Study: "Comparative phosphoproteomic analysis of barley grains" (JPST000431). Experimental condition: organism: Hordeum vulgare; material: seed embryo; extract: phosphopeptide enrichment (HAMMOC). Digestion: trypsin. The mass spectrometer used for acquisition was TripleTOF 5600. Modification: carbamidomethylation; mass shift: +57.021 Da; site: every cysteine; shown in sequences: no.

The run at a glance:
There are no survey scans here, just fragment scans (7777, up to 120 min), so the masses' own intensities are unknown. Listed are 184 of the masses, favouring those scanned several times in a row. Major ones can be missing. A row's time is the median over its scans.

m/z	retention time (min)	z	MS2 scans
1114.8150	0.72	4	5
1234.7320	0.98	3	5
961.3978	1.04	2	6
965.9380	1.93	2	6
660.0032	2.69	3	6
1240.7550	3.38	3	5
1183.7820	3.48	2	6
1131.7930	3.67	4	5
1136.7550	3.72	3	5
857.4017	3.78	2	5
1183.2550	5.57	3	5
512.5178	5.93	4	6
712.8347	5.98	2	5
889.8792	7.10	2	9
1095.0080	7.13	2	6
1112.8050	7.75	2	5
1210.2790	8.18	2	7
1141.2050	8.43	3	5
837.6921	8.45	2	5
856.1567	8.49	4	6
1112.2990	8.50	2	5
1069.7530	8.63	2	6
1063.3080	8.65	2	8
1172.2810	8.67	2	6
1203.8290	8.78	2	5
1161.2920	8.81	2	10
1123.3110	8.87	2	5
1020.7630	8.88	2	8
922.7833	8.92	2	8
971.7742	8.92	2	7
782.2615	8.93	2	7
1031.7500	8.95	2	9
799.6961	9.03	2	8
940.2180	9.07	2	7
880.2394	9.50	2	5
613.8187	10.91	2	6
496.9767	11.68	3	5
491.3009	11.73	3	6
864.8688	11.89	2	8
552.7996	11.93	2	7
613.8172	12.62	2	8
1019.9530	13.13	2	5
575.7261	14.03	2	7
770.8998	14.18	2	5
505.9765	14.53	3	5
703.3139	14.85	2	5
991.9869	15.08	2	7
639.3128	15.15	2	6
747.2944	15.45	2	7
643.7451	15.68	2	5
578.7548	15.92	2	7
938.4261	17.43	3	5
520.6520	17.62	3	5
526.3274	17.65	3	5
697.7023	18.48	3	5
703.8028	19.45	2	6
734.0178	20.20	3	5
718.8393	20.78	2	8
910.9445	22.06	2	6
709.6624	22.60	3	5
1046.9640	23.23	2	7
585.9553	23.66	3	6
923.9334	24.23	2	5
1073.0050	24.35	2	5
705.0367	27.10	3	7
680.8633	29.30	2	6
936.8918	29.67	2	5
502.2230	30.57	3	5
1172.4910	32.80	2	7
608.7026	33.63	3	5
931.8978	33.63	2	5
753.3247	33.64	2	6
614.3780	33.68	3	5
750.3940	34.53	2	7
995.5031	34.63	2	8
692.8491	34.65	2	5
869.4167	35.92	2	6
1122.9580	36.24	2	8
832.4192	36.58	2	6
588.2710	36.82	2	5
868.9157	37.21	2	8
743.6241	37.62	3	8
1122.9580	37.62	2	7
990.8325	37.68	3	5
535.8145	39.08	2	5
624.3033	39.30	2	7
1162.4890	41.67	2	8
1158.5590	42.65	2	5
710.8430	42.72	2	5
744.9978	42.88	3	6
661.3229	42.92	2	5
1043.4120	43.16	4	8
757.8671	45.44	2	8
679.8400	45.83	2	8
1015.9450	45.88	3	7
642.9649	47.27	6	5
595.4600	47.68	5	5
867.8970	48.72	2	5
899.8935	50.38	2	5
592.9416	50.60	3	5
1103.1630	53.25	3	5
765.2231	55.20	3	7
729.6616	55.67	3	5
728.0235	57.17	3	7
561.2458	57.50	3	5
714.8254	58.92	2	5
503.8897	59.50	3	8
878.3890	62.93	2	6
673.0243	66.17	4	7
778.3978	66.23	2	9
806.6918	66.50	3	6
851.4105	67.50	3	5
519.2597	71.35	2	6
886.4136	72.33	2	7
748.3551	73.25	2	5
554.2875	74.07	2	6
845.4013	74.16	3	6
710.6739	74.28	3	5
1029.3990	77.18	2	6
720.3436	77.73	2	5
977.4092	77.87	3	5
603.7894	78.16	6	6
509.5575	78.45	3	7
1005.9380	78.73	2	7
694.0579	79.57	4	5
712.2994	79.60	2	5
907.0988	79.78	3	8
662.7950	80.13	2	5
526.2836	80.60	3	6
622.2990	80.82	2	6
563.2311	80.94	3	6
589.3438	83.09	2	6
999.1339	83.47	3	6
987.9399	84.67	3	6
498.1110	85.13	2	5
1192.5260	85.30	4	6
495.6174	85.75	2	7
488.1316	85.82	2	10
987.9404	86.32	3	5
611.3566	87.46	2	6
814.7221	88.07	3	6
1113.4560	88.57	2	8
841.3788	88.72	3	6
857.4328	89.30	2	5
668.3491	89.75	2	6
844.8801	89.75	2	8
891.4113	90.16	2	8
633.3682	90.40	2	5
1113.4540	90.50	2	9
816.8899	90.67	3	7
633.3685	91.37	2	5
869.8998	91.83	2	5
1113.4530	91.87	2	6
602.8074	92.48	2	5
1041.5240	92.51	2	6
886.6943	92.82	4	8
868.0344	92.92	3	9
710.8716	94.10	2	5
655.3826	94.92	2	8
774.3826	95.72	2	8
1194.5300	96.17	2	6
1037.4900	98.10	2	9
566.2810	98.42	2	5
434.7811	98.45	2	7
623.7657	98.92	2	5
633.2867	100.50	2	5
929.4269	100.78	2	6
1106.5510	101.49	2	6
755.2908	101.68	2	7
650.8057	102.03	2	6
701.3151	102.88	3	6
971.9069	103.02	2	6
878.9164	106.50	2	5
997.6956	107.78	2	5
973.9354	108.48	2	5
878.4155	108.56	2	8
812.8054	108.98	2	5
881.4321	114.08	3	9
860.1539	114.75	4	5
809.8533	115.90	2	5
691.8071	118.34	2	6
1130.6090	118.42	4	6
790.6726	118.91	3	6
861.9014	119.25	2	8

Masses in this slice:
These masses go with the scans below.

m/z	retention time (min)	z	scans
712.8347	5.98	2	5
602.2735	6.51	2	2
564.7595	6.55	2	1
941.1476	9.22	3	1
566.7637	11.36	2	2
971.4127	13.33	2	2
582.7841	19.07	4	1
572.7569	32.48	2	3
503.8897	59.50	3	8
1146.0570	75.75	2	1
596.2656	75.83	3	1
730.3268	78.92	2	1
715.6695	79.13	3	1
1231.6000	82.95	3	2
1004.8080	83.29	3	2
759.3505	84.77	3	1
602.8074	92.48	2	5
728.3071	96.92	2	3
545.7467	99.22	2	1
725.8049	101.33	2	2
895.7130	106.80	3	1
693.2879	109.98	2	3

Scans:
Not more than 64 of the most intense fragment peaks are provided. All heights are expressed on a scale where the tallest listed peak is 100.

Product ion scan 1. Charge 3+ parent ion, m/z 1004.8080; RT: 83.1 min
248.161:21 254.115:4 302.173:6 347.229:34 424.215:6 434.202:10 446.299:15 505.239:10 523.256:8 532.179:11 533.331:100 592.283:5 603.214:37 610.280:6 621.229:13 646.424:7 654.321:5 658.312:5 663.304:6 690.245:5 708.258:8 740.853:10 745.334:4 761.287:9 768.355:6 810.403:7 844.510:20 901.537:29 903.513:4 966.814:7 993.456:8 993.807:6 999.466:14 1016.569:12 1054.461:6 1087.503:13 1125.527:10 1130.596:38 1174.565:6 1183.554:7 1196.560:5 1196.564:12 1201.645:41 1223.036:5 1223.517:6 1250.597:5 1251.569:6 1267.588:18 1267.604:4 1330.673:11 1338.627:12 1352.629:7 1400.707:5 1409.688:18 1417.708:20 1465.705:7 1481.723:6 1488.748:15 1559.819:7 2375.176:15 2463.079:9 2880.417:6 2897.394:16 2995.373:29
Proposed peptide: no confident match

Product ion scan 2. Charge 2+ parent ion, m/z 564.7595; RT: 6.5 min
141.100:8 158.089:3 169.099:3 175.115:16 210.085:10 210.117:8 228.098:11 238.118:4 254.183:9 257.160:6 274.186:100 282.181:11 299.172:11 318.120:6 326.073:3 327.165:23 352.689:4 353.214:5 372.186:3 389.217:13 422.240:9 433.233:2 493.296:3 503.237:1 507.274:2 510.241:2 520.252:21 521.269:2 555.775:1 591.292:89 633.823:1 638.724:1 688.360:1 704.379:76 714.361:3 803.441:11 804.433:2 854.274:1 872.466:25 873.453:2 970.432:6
Proposed peptide: ASS[Phospho]VIAMDVR 0.95
Peak labels: 274.186 is y2, 389.217 is y3, 520.252 is y4, 591.292 is y5, 704.379 is y6, 352.689 is y6++, 803.441 is y7, 970.432 is y8, 326.073 is b3, 257.160 is y2-NH3, 372.186 is y3-NH3, 503.237 is y4-NH3, 872.466 is y8-H3PO4, 228.098 is b3-H3PO4, 327.165 is b4-H3PO4

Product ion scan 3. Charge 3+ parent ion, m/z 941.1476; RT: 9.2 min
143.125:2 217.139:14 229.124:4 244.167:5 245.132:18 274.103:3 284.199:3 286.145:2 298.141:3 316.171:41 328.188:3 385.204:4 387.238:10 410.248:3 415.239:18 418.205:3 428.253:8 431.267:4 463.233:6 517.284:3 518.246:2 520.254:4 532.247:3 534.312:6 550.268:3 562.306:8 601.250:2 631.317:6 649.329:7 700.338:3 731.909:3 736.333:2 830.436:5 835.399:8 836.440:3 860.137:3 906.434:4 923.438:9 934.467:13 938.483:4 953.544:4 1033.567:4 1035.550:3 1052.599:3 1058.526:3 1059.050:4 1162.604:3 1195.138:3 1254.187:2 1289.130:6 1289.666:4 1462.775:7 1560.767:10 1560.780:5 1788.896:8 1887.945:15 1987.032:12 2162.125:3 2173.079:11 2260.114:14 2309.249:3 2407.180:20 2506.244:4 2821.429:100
Proposed peptide: MLAVFSGEVVEVPAELVAAGSRT[Phospho]PSPK 0.60; MLAVFSGEVVEVPAELVAAGS[Phospho]RTPSPK 0.25; MLAVFSGEVVEVPAELVAAGSRTPS[Phospho]PK 0.10
Localization is not certain.
Peak labels for the leading candidate: 244.167 is y2, 428.253 is y4, 1560.780 is y15, 830.436 is y16++, 1788.896 is y17, 1887.945 is y18, 1987.032 is y19, 1058.526 is y20++, 2173.079 is y21, 2260.114 is y22, 2407.180 is y23, 2506.244 is y24, 1289.130 is y25++, 245.132 is b2, 316.171 is b3, 415.239 is b4, 562.306 is b5, 649.329 is b6, 835.399 is b8, 934.467 is b9, 1162.604 is b11, 410.248 is y4-H2O, 1052.599 is y11-H3PO4, 1462.775 is y15-H3PO4, 731.909 is y15-H3PO4++, 2162.125 is y22-H3PO4, 2309.249 is y23-H3PO4, 631.317 is b6-H2O, 217.139 is a2, 534.312 is a5, 2821.429 is p, 274.103 is int SGE, 284.199 is int LAV, 298.141 is int PAE, 328.188 is int EVV, 431.267 is int LAVF

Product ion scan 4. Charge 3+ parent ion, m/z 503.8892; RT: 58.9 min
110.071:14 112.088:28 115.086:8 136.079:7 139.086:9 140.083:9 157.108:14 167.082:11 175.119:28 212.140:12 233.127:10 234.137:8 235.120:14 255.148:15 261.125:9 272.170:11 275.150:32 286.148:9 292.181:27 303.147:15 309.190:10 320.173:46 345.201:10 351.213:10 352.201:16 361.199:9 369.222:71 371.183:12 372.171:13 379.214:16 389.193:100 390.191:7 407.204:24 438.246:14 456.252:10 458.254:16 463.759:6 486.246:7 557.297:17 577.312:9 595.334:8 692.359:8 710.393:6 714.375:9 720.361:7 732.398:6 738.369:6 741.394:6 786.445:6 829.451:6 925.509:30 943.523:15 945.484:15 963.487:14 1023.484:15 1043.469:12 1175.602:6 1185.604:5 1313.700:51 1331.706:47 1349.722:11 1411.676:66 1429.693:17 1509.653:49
Proposed peptide: RYS[Phospho]PPHRS[Phospho]PPR 0.99
Peak labels: 175.119 is y1, 272.170 is y2, 369.222 is y3, 1023.484 is y8, 320.173 is b2, 157.108 is y1-H2O, 255.148 is y2-NH3, 351.213 is y3-H2O, 352.201 is y3-NH3, 438.246 is y4-H3PO4, 925.509 is y8-H3PO4, 303.147 is b2-NH3, 389.193 is b3-H3PO4, 486.246 is b4-H3PO4, 720.361 is b6-H3PO4, 1043.469 is b8-H3PO4, 292.181 is a2, 1509.653 is p, 110.071 is imm(H), 112.088 is imm(R-NH3)

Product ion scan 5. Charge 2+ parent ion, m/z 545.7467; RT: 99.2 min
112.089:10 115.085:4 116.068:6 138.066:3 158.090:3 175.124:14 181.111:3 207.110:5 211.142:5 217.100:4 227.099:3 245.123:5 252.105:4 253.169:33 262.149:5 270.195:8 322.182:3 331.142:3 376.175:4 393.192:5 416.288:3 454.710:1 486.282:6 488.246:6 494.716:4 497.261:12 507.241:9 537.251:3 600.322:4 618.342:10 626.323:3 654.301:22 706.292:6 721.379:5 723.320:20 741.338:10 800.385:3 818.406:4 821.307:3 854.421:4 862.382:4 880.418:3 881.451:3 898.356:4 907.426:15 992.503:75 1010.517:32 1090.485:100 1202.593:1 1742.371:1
Proposed peptide: LRS[Phospho]FNMSR 0.99
Peak labels: 262.149 is y2, 393.192 is y3, 507.241 is y4, 654.301 is y5, 821.307 is y6, 270.195 is b2, 158.090 is y1-NH3, 245.123 is y2-NH3, 723.320 is y6-H3PO4, 253.169 is b2-NH3, 486.282 is b4-H3PO4, 600.322 is b5-H3PO4, 818.406 is b7-H3PO4, 898.356 is b7-H2O, 1090.485 is p, 112.089 is imm(R-NH3)

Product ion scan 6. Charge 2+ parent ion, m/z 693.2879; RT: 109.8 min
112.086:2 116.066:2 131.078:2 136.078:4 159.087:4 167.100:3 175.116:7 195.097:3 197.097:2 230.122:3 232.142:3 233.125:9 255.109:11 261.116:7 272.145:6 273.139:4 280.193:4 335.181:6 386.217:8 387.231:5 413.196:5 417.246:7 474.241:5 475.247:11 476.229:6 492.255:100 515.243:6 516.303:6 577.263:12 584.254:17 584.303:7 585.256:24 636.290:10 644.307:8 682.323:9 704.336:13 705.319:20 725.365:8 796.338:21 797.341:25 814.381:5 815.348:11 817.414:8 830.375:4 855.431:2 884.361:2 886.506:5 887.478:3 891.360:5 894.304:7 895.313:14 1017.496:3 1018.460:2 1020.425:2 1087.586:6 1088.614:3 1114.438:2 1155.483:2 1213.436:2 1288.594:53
Proposed peptide: DRWGS[Phospho]PDPYGR 0.99
Peak labels: 175.116 is y1, 232.142 is y2, 492.255 is y4, 704.336 is y6, 1114.438 is y9, 515.243 is b4, 894.304 is b7, 830.375 is y8-H3PO4, 255.109 is b2-NH3, 584.254 is b5-H3PO4, 796.338 is b7-H3PO4, 644.307 is p-H3PO4++, 112.086 is imm(R-NH3), 136.078 is imm(Y)

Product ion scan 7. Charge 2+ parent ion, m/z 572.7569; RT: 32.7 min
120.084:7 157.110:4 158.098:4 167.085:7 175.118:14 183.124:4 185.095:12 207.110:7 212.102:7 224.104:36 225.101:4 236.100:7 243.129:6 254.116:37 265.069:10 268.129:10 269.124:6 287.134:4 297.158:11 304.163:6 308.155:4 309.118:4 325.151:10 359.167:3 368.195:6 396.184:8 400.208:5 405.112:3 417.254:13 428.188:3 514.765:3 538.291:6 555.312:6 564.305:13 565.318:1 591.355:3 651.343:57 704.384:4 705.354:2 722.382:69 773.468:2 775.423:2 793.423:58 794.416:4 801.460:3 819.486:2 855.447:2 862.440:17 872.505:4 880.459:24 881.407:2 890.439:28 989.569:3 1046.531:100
Proposed peptide: S[Phospho]PSAASFLER 0.95
Peak labels: 175.118 is y1, 304.163 is y2, 564.305 is y4, 651.343 is y5, 722.382 is y6, 793.423 is y7, 880.459 is y8, 157.110 is y1-H2O, 287.134 is y2-NH3, 704.384 is y6-H2O, 705.354 is y6-NH3, 775.423 is y7-H2O, 862.440 is y8-H2O, 167.085 is b2-H3PO4, 254.116 is b3-H3PO4, 325.151 is b4-H3PO4, 405.112 is b4-H2O, 396.184 is b5-H3PO4, 120.084 is imm(F)

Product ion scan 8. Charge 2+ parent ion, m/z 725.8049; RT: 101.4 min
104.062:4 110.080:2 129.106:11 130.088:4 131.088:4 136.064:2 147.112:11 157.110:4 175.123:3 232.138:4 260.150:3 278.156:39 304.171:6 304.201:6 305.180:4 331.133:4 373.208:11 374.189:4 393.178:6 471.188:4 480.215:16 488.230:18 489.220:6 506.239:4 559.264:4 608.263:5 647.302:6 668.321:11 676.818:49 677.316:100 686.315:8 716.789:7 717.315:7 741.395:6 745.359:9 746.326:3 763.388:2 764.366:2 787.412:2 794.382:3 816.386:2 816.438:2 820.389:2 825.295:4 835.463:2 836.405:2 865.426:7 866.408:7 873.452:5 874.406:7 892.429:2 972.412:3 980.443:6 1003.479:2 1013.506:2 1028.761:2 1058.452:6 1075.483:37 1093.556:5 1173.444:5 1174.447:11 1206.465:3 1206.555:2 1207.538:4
Proposed peptide: RFS[Phospho]DASVQSDMK 0.80; RFSDAS[Phospho]VQSDMK 0.15
Localization is not certain.
Peak labels for the leading candidate: 147.112 is y1, 278.156 is y2, 393.178 is y3, 480.215 is y4, 608.263 is y5, 794.382 is y7, 980.443 is y9, 304.171 is b2, 1173.444 is b10, 130.088 is y1-NH3, 488.230 is b4-H3PO4, 559.264 is b5-H3PO4, 745.359 is b7-H3PO4, 1075.483 is b10-H3PO4, 676.818 is p-H3PO4++, 716.789 is p-H2O++

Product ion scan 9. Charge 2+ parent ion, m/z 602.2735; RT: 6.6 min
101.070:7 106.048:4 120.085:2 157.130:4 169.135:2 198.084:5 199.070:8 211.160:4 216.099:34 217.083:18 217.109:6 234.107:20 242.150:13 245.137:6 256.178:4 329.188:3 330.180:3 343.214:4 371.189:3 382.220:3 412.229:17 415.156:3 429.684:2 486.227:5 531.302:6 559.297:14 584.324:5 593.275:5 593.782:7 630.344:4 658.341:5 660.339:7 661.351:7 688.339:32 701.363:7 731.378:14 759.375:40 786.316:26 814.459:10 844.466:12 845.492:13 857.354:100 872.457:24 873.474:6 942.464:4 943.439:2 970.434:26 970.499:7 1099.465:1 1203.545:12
Proposed peptide: RVSS[Phospho]FEALQS 0.80; RVS[Phospho]SFEALQS 0.20
Localization is not certain.
Peak labels for the leading candidate: 234.107 is y2, 256.178 is b2, 343.214 is b3, 786.316 is b6, 857.354 is b7, 970.434 is b8, 216.099 is y2-H2O, 217.083 is y2-NH3, 329.188 is y3-H2O, 412.229 is b4-H3PO4, 559.297 is b5-H3PO4, 688.339 is b6-H3PO4, 759.375 is b7-H3PO4, 872.457 is b8-H3PO4, 593.275 is p-H2O++, 1203.545 is p, 242.150 is int LQ, 101.070 is imm(Q), 593.782 is p-H2O++ isotope

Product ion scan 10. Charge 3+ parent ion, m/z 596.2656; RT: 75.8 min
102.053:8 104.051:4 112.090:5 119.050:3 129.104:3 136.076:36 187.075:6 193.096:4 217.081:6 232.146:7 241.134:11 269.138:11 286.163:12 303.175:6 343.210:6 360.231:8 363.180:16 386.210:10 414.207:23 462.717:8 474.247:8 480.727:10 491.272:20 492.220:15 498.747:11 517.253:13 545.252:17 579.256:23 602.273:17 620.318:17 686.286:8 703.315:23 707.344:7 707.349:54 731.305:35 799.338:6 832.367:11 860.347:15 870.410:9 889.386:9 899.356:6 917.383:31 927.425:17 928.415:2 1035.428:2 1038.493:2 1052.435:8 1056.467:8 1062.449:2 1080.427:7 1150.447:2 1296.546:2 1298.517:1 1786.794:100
Proposed peptide: REQMGEEGYSEMGRK 0.99
Peak labels: 360.231 is y3, 491.272 is y4, 620.318 is y5, 707.349 is y6, 870.410 is y7, 927.425 is y8, 1056.467 is y9, 414.207 is b3, 545.252 is b4, 602.273 is b5, 731.305 is b6, 860.347 is b7, 917.383 is b8, 1080.427 is b9, 343.210 is y3-NH3, 474.247 is y4-NH3, 899.356 is b8-H2O, 1062.449 is b9-H2O, 1150.447 is b10-NH3, 386.210 is a3, 517.253 is a4, 703.315 is a6, 1052.435 is a9, 217.081 is int SE, 102.053 is imm(E), 104.051 is imm(M), 136.076 is imm(Y)

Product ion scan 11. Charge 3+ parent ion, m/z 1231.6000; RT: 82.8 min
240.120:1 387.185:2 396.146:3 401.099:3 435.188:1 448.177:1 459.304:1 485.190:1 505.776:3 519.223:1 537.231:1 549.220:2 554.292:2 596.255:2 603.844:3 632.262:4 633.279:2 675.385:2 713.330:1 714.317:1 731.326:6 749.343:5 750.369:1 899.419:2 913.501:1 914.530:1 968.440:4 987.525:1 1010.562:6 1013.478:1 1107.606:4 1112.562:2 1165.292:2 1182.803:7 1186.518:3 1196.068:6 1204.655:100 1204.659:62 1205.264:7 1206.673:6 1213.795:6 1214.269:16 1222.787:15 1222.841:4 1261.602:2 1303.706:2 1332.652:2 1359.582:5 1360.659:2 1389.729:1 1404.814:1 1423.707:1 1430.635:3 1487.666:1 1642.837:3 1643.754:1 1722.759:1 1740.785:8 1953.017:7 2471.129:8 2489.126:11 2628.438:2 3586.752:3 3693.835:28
Proposed peptide: TGFSSGPPPAS[Phospho]PPVAGGPVPSSYNTVPPPPDEIQLAK 0.90
Peak labels: 913.501 is y8, 1010.562 is y9, 505.776 is y9++, 1107.606 is y10, 1204.659 is y11, 1303.706 is y12, 1953.017 is y18, 537.231 is b6, 731.326 is b8, 899.419 is b10, 1359.582 is b14, 1430.635 is b15, 1487.666 is b16, 1740.785 is b19, 2489.126 is b26, 519.223 is b6-H2O, 713.330 is b8-H2O, 968.440 is b11-H3PO4, 1261.602 is b14-H3PO4, 1332.652 is b15-H3PO4, 1642.837 is b19-H3PO4, 1722.759 is b19-H2O, 2471.129 is b26-H2O, 435.188 is int PSSY

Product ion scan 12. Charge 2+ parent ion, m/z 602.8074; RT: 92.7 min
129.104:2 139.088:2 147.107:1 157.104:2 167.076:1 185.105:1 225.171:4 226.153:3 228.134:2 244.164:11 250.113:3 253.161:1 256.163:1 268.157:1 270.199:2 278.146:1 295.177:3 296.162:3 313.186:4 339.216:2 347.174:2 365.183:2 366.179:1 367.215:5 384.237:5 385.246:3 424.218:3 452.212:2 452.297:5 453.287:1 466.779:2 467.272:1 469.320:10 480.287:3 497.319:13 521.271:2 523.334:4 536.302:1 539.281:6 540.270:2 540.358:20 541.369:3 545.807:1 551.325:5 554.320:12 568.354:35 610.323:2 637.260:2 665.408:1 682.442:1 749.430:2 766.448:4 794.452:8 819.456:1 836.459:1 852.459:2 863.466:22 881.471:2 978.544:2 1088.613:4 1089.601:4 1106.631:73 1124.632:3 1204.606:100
Proposed peptide: RLNLAPES[Phospho]PK 0.99
Peak labels: 244.164 is y2, 637.260 is y5, 384.237 is b3, 497.319 is b4, 568.354 is b5, 665.408 is b6, 794.452 is b7, 129.104 is y1-H2O, 226.153 is y2-H2O, 313.186 is y3-H3PO4, 539.281 is y5-H3PO4, 610.323 is y6-H3PO4, 253.161 is b2-NH3, 480.287 is b4-NH3, 551.325 is b5-NH3, 863.466 is b8-H3PO4, 469.320 is a4, 540.358 is a5, 1204.606 is p

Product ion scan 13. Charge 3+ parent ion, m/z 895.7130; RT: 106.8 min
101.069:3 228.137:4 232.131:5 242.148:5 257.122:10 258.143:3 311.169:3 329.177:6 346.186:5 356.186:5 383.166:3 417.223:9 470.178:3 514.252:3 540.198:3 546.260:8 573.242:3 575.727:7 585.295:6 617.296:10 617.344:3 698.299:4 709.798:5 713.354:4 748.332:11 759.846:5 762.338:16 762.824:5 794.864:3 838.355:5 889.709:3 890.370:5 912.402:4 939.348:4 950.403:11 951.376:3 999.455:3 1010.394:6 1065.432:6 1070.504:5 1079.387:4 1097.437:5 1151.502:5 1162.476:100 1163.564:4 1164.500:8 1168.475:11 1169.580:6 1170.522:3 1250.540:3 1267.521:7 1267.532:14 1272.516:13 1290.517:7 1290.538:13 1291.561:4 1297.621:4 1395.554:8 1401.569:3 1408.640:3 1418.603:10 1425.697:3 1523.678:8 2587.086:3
Proposed peptide: LQSSGS[Phospho]GNQASAVQQPDSDMAEANGR 0.45; LQSS[Phospho]GSGNQASAVQQPDSDMAEANGR 0.40; LQS[Phospho]SGSGNQASAVQQPDSDMAEANGR 0.15
Localization is not certain.
Peak labels for the leading candidate: 346.186 is y3, 417.223 is y4, 546.260 is y5, 617.296 is y6, 748.332 is y7, 950.403 is y9, 1065.432 is y10, 1162.476 is y11, 1290.538 is y12, 1418.603 is y13, 709.798 is y13++, 794.864 is y15++, 838.355 is y16++, 242.148 is b2, 329.177 is b3, 939.348 is b9, 1010.394 is b10, 1097.437 is b11, 1168.475 is b12, 1267.532 is b13, 1523.678 is b15, 1272.516 is y12-H2O, 1401.569 is y13-NH3, 311.169 is b3-H2O, 912.402 is b10-H3PO4, 999.455 is b11-H3PO4, 1070.504 is b12-H3PO4, 1297.621 is b14-H3PO4, 1425.697 is b15-H3PO4, 889.709 is p-H2O+++, 257.122 is int QQ, 258.143 is int SAV

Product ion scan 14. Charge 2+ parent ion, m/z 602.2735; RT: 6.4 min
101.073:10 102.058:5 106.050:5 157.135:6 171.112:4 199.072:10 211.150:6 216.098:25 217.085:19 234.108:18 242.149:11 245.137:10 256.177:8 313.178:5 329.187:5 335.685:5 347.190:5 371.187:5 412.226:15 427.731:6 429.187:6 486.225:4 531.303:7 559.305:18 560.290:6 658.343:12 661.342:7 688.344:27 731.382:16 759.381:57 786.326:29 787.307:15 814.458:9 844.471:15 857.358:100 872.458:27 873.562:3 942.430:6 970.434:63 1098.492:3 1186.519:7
Proposed peptide: RVSS[Phospho]FEALQS 0.50; RVS[Phospho]SFEALQS 0.50
Localization is not certain.
Peak labels for the leading candidate: 106.050 is y1, 234.108 is y2, 347.190 is y3, 256.177 is b2, 786.326 is b6, 857.358 is b7, 429.187 is b7++, 970.434 is b8, 1098.492 is b9, 216.098 is y2-H2O, 217.085 is y2-NH3, 329.187 is y3-H2O, 412.226 is b4-H3PO4, 559.305 is b5-H3PO4, 688.344 is b6-H3PO4, 759.381 is b7-H3PO4, 872.458 is b8-H3PO4, 242.149 is int LQ

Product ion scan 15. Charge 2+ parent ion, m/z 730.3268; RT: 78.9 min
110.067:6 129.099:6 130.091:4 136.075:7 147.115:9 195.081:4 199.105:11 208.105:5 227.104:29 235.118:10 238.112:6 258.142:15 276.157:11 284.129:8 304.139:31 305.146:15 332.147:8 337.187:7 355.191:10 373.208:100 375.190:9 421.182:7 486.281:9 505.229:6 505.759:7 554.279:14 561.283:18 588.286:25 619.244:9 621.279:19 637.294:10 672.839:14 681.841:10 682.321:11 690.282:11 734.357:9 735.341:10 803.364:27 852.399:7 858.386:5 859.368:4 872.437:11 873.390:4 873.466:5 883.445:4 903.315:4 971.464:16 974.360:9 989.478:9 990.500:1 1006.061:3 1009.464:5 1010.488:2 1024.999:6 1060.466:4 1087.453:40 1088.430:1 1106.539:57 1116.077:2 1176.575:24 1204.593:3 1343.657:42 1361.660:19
Proposed peptide: VSS[Phospho]PHADEAIPEK 0.98
Peak labels: 147.115 is y1, 276.157 is y2, 373.208 is y3, 872.437 is y8, 1106.539 is y10, 903.315 is b8, 974.360 is b9, 1087.453 is b10, 258.142 is y2-H2O, 355.191 is y3-H2O, 588.286 is y11-H3PO4++, 561.283 is b6-H3PO4, 989.478 is b10-H3PO4, 421.182 is int PHAD

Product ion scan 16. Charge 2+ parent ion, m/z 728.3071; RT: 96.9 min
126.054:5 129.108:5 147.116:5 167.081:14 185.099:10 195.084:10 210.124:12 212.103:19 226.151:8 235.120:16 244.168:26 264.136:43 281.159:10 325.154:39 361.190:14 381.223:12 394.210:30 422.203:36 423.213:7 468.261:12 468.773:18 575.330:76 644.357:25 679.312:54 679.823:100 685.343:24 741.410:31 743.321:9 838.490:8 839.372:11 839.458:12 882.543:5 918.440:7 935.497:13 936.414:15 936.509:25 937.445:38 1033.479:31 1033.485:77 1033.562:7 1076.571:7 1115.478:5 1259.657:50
Proposed peptide: [Acetyl]-AAAS[Phospho]PPPS[Phospho]PPHPK 0.99
Peak labels: 147.116 is y1, 244.168 is y2, 381.223 is y3, 575.330 is y5, 839.372 is y7, 1033.485 is y9, 644.357 is y6-H3PO4, 741.410 is y7-H3PO4, 918.440 is y8-H2O, 935.497 is y9-H3PO4, 468.261 is y9-H3PO4++, 167.081 is b2-H2O, 325.154 is b4-H3PO4, 422.203 is b5-H3PO4, 679.312 is p-H3PO4++, 235.120 is int PH

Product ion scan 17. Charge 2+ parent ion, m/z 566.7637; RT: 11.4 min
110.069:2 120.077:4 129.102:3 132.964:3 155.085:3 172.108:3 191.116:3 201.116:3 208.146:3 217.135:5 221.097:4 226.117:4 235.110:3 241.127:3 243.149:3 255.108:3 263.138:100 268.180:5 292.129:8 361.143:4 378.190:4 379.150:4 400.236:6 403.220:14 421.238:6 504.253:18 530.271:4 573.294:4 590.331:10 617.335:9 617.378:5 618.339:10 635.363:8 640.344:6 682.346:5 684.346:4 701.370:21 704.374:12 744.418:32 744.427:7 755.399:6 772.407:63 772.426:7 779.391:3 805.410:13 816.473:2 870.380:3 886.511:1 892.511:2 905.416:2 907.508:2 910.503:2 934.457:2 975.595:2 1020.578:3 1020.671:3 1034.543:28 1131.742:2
Proposed peptide: KRDFAT[Phospho]APF 0.99
Peak labels: 263.138 is y2, 400.236 is b3, 618.339 is b5, 870.380 is b7, 268.180 is b2-NH3, 530.271 is b4-NH3, 701.370 is b6-H3PO4, 772.407 is b7-H3PO4

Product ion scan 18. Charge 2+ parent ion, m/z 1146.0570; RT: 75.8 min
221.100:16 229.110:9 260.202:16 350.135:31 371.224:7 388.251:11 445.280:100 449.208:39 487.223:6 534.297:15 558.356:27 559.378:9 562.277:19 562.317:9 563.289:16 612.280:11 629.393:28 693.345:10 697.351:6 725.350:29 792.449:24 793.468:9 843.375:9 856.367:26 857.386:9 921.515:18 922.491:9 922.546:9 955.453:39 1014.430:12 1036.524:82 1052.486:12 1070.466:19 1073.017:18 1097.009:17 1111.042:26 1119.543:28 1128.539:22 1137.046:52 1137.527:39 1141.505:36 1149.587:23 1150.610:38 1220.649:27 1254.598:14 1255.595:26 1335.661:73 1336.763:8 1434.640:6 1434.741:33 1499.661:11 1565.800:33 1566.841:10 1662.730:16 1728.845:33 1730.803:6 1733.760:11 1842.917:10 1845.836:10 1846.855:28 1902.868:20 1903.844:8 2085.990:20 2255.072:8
Proposed peptide: GYEVLYMVDAIDEYAIGQLK with an M+1 precursor 0.90
Peak labels: 260.202 is y2, 388.251 is y3, 445.280 is y4, 558.356 is y5, 629.393 is y6, 792.449 is y7, 921.515 is y8, 1036.524 is y9, 1149.587 is y10, 1220.649 is y11, 1335.661 is y12, 1434.741 is y13, 1565.800 is y14, 1728.845 is y15, 350.135 is b3, 449.208 is b4, 562.277 is b5, 725.350 is b6, 955.453 is b8, 1070.466 is b9, 1141.505 is b10, 1254.598 is b11, 1845.836 is b16, 1902.868 is b17, 371.224 is y3-NH3, 1052.486 is b9-H2O, 697.351 is a6, 1137.046 is p-NH3++, 1255.595 is b11 isotope, 1846.855 is b16 isotope

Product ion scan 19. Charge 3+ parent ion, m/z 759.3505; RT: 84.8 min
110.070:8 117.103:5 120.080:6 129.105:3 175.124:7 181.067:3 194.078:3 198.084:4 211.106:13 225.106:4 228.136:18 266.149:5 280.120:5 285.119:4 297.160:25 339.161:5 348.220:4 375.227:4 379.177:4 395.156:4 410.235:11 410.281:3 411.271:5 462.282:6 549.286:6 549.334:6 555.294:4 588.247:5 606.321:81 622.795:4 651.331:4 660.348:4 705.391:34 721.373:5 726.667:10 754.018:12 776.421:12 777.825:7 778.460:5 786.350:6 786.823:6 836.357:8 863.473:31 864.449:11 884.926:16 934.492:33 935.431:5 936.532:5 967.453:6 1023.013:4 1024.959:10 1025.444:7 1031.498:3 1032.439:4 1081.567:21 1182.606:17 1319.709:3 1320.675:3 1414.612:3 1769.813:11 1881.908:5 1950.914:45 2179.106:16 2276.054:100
Proposed peptide: VQS[Phospho]LGSSMSHTFASAVGSSISR 0.95
Peak labels: 606.321 is y6, 705.391 is y7, 776.421 is y8, 863.473 is y9, 934.492 is y10, 1081.567 is y11, 1182.606 is y12, 660.348 is y13++, 884.926 is y18++, 1881.908 is y19, 1024.959 is y20++, 228.136 is b2, 266.149 is y5-H2O++, 651.331 is y13-H2O++, 1950.914 is y20-H3PO4, 211.106 is b2-NH3, 297.160 is b3-H3PO4, 410.235 is b4-H3PO4, 622.795 is b12-H3PO4++, 777.825 is b15-NH3++, 2276.054 is p, 110.070 is imm(H), 120.080 is imm(F)

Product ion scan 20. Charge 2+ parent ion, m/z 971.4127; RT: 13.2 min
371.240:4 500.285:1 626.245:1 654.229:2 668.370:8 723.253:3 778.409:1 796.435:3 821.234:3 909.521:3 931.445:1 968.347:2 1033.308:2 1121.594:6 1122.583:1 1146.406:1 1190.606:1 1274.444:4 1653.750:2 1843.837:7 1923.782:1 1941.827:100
Proposed peptide: [Acetyl]-MDGGGGHS[Phospho]PDLQPAEPVR 0.90
Peak labels: 371.240 is y3, 500.285 is y4, 668.370 is y6, 796.435 is y7, 909.521 is y8, 1121.594 is y10, 1653.750 is y16, 654.229 is b7, 821.234 is b8, 1033.308 is b10, 1146.406 is b11, 1274.444 is b12, 778.409 is y7-H2O, 1190.606 is y11-H3PO4, 723.253 is b8-H3PO4, 1941.827 is p

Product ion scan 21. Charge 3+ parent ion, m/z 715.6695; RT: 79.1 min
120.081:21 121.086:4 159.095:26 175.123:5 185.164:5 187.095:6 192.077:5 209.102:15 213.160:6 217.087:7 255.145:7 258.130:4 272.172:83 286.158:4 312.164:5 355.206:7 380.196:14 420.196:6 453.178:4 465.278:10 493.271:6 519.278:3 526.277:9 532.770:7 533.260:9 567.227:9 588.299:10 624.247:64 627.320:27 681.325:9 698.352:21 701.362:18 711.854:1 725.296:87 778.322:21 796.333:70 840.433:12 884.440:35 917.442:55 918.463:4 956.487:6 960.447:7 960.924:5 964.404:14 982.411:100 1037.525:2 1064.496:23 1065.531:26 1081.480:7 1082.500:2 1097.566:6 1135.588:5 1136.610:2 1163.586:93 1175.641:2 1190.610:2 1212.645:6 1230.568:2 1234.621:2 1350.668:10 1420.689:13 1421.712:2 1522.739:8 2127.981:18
Proposed peptide: AHPGGPALSEFVWATGNT[Phospho]PR 0.99
Peak labels: 272.172 is y2, 453.178 is y3, 567.227 is y4, 624.247 is y5, 725.296 is y6, 796.333 is y7, 982.411 is y8, 1081.480 is y9, 209.102 is b2, 420.196 is b5, 588.299 is b7, 701.362 is b8, 917.442 is b10, 1064.496 is b11, 532.770 is b11++, 1163.586 is b12, 1420.689 is b14, 255.145 is y2-NH3, 355.206 is y3-H3PO4, 526.277 is y5-H3PO4, 627.320 is y6-H3PO4, 698.352 is y7-H3PO4, 778.322 is y7-H2O, 884.440 is y8-H3PO4, 964.404 is y8-H2O, 960.447 is y18-NH3++, 1135.588 is a12, 120.081 is imm(F), 121.086 is imm(F) isotope

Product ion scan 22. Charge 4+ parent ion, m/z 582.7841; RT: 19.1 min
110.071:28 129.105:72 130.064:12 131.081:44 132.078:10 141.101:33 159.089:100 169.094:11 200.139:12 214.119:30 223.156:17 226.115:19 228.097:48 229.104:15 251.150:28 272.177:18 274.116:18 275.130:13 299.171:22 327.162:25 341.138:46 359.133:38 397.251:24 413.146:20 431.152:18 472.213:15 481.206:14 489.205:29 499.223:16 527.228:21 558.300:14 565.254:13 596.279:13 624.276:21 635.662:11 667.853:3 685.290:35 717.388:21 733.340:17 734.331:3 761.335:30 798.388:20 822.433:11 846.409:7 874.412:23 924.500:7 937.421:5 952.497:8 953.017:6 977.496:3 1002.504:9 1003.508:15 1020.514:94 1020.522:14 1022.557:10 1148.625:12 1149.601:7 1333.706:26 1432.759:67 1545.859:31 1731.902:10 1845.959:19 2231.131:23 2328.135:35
Proposed peptide: S[Phospho]ASVGDWIVNAKPTSNSHHLK 0.80; SAS[Phospho]VGDWIVNAKPTSNSHHLK 0.20
Localization is not certain.
Peak labels for the leading candidate: 397.251 is y3, 822.433 is y7, 1020.522 is y9, 1148.625 is y10, 1333.706 is y12, 1432.759 is y13, 1545.859 is y14, 1731.902 is y15, 952.497 is y17++, 717.388 is y6-H2O, 1002.504 is y9-H2O, 1003.508 is y9-NH3, 228.097 is b3-H3PO4, 327.162 is b4-H3PO4, 499.223 is b6-H3PO4, 685.290 is b7-H3PO4, 798.388 is b8-H3PO4, 558.300 is p-H3PO4++++, 2328.135 is p, 624.276 is int PTSNSH, 110.071 is imm(H), 159.089 is imm(W)

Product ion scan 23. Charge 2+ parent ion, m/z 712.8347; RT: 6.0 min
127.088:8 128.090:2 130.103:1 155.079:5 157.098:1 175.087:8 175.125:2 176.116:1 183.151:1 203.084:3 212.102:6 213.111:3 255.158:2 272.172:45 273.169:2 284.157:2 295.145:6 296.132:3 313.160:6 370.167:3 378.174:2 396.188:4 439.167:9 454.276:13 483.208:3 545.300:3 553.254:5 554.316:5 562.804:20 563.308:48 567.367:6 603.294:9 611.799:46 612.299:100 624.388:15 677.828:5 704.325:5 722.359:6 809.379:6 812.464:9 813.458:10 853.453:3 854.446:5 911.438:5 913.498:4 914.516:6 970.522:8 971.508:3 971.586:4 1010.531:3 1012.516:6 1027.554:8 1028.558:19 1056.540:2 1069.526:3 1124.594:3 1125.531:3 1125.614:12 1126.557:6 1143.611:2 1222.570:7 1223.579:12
Proposed peptide: AMPGGTTSGIIS[Phospho]PR 0.99
Peak labels: 272.172 is y2, 439.167 is y3, 722.359 is y6, 809.379 is y7, 1125.531 is y11, 1222.570 is y12, 611.799 is y12++, 203.084 is b2, 454.276 is y4-H3PO4, 567.367 is y5-H3PO4, 624.388 is y6-H3PO4, 396.188 is y7-H2O++, 812.464 is y8-H3PO4, 913.498 is y9-H3PO4, 970.522 is y10-H3PO4, 1027.554 is y11-H3PO4, 1124.594 is y12-H3PO4, 562.804 is y12-H3PO4++, 603.294 is y12-NH3++, 175.087 is a2, 704.325 is p-NH3++, 212.102 is int PGG

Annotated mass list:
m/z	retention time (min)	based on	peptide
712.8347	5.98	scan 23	AMPGGTTSGIIS[Phospho]PR
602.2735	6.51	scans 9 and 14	RVSS[Phospho]FEALQS (site uncertain)
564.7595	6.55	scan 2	ASS[Phospho]VIAMDVR
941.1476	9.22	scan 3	MLAVFSGEVVEVPAELVAAGSRT[Phospho]PSPK (site uncertain)
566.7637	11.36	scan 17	KRDFAT[Phospho]APF
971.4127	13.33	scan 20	[Acetyl]-MDGGGGHS[Phospho]PDLQPAEPVR
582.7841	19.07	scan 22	S[Phospho]ASVGDWIVNAKPTSNSHHLK (site uncertain)
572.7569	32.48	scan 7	S[Phospho]PSAASFLER
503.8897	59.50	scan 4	RYS[Phospho]PPHRS[Phospho]PPR
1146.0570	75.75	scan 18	GYEVLYMVDAIDEYAIGQLK with an M+1 precursor
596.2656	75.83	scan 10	REQMGEEGYSEMGRK
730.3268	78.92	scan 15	VSS[Phospho]PHADEAIPEK
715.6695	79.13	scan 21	AHPGGPALSEFVWATGNT[Phospho]PR
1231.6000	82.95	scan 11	TGFSSGPPPAS[Phospho]PPVAGGPVPSSYNTVPPPPDEIQLAK
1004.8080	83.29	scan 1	unassigned
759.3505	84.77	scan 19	VQS[Phospho]LGSSMSHTFASAVGSSISR
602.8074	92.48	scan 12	RLNLAPES[Phospho]PK
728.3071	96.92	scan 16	[Acetyl]-AAAS[Phospho]PPPS[Phospho]PPHPK
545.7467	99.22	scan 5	LRS[Phospho]FNMSR
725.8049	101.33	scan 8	RFS[Phospho]DASVQSDMK (site uncertain)
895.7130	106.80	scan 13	LQSSGS[Phospho]GNQASAVQQPDSDMAEANGR (site uncertain)
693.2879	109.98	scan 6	DRWGS[Phospho]PDPYGR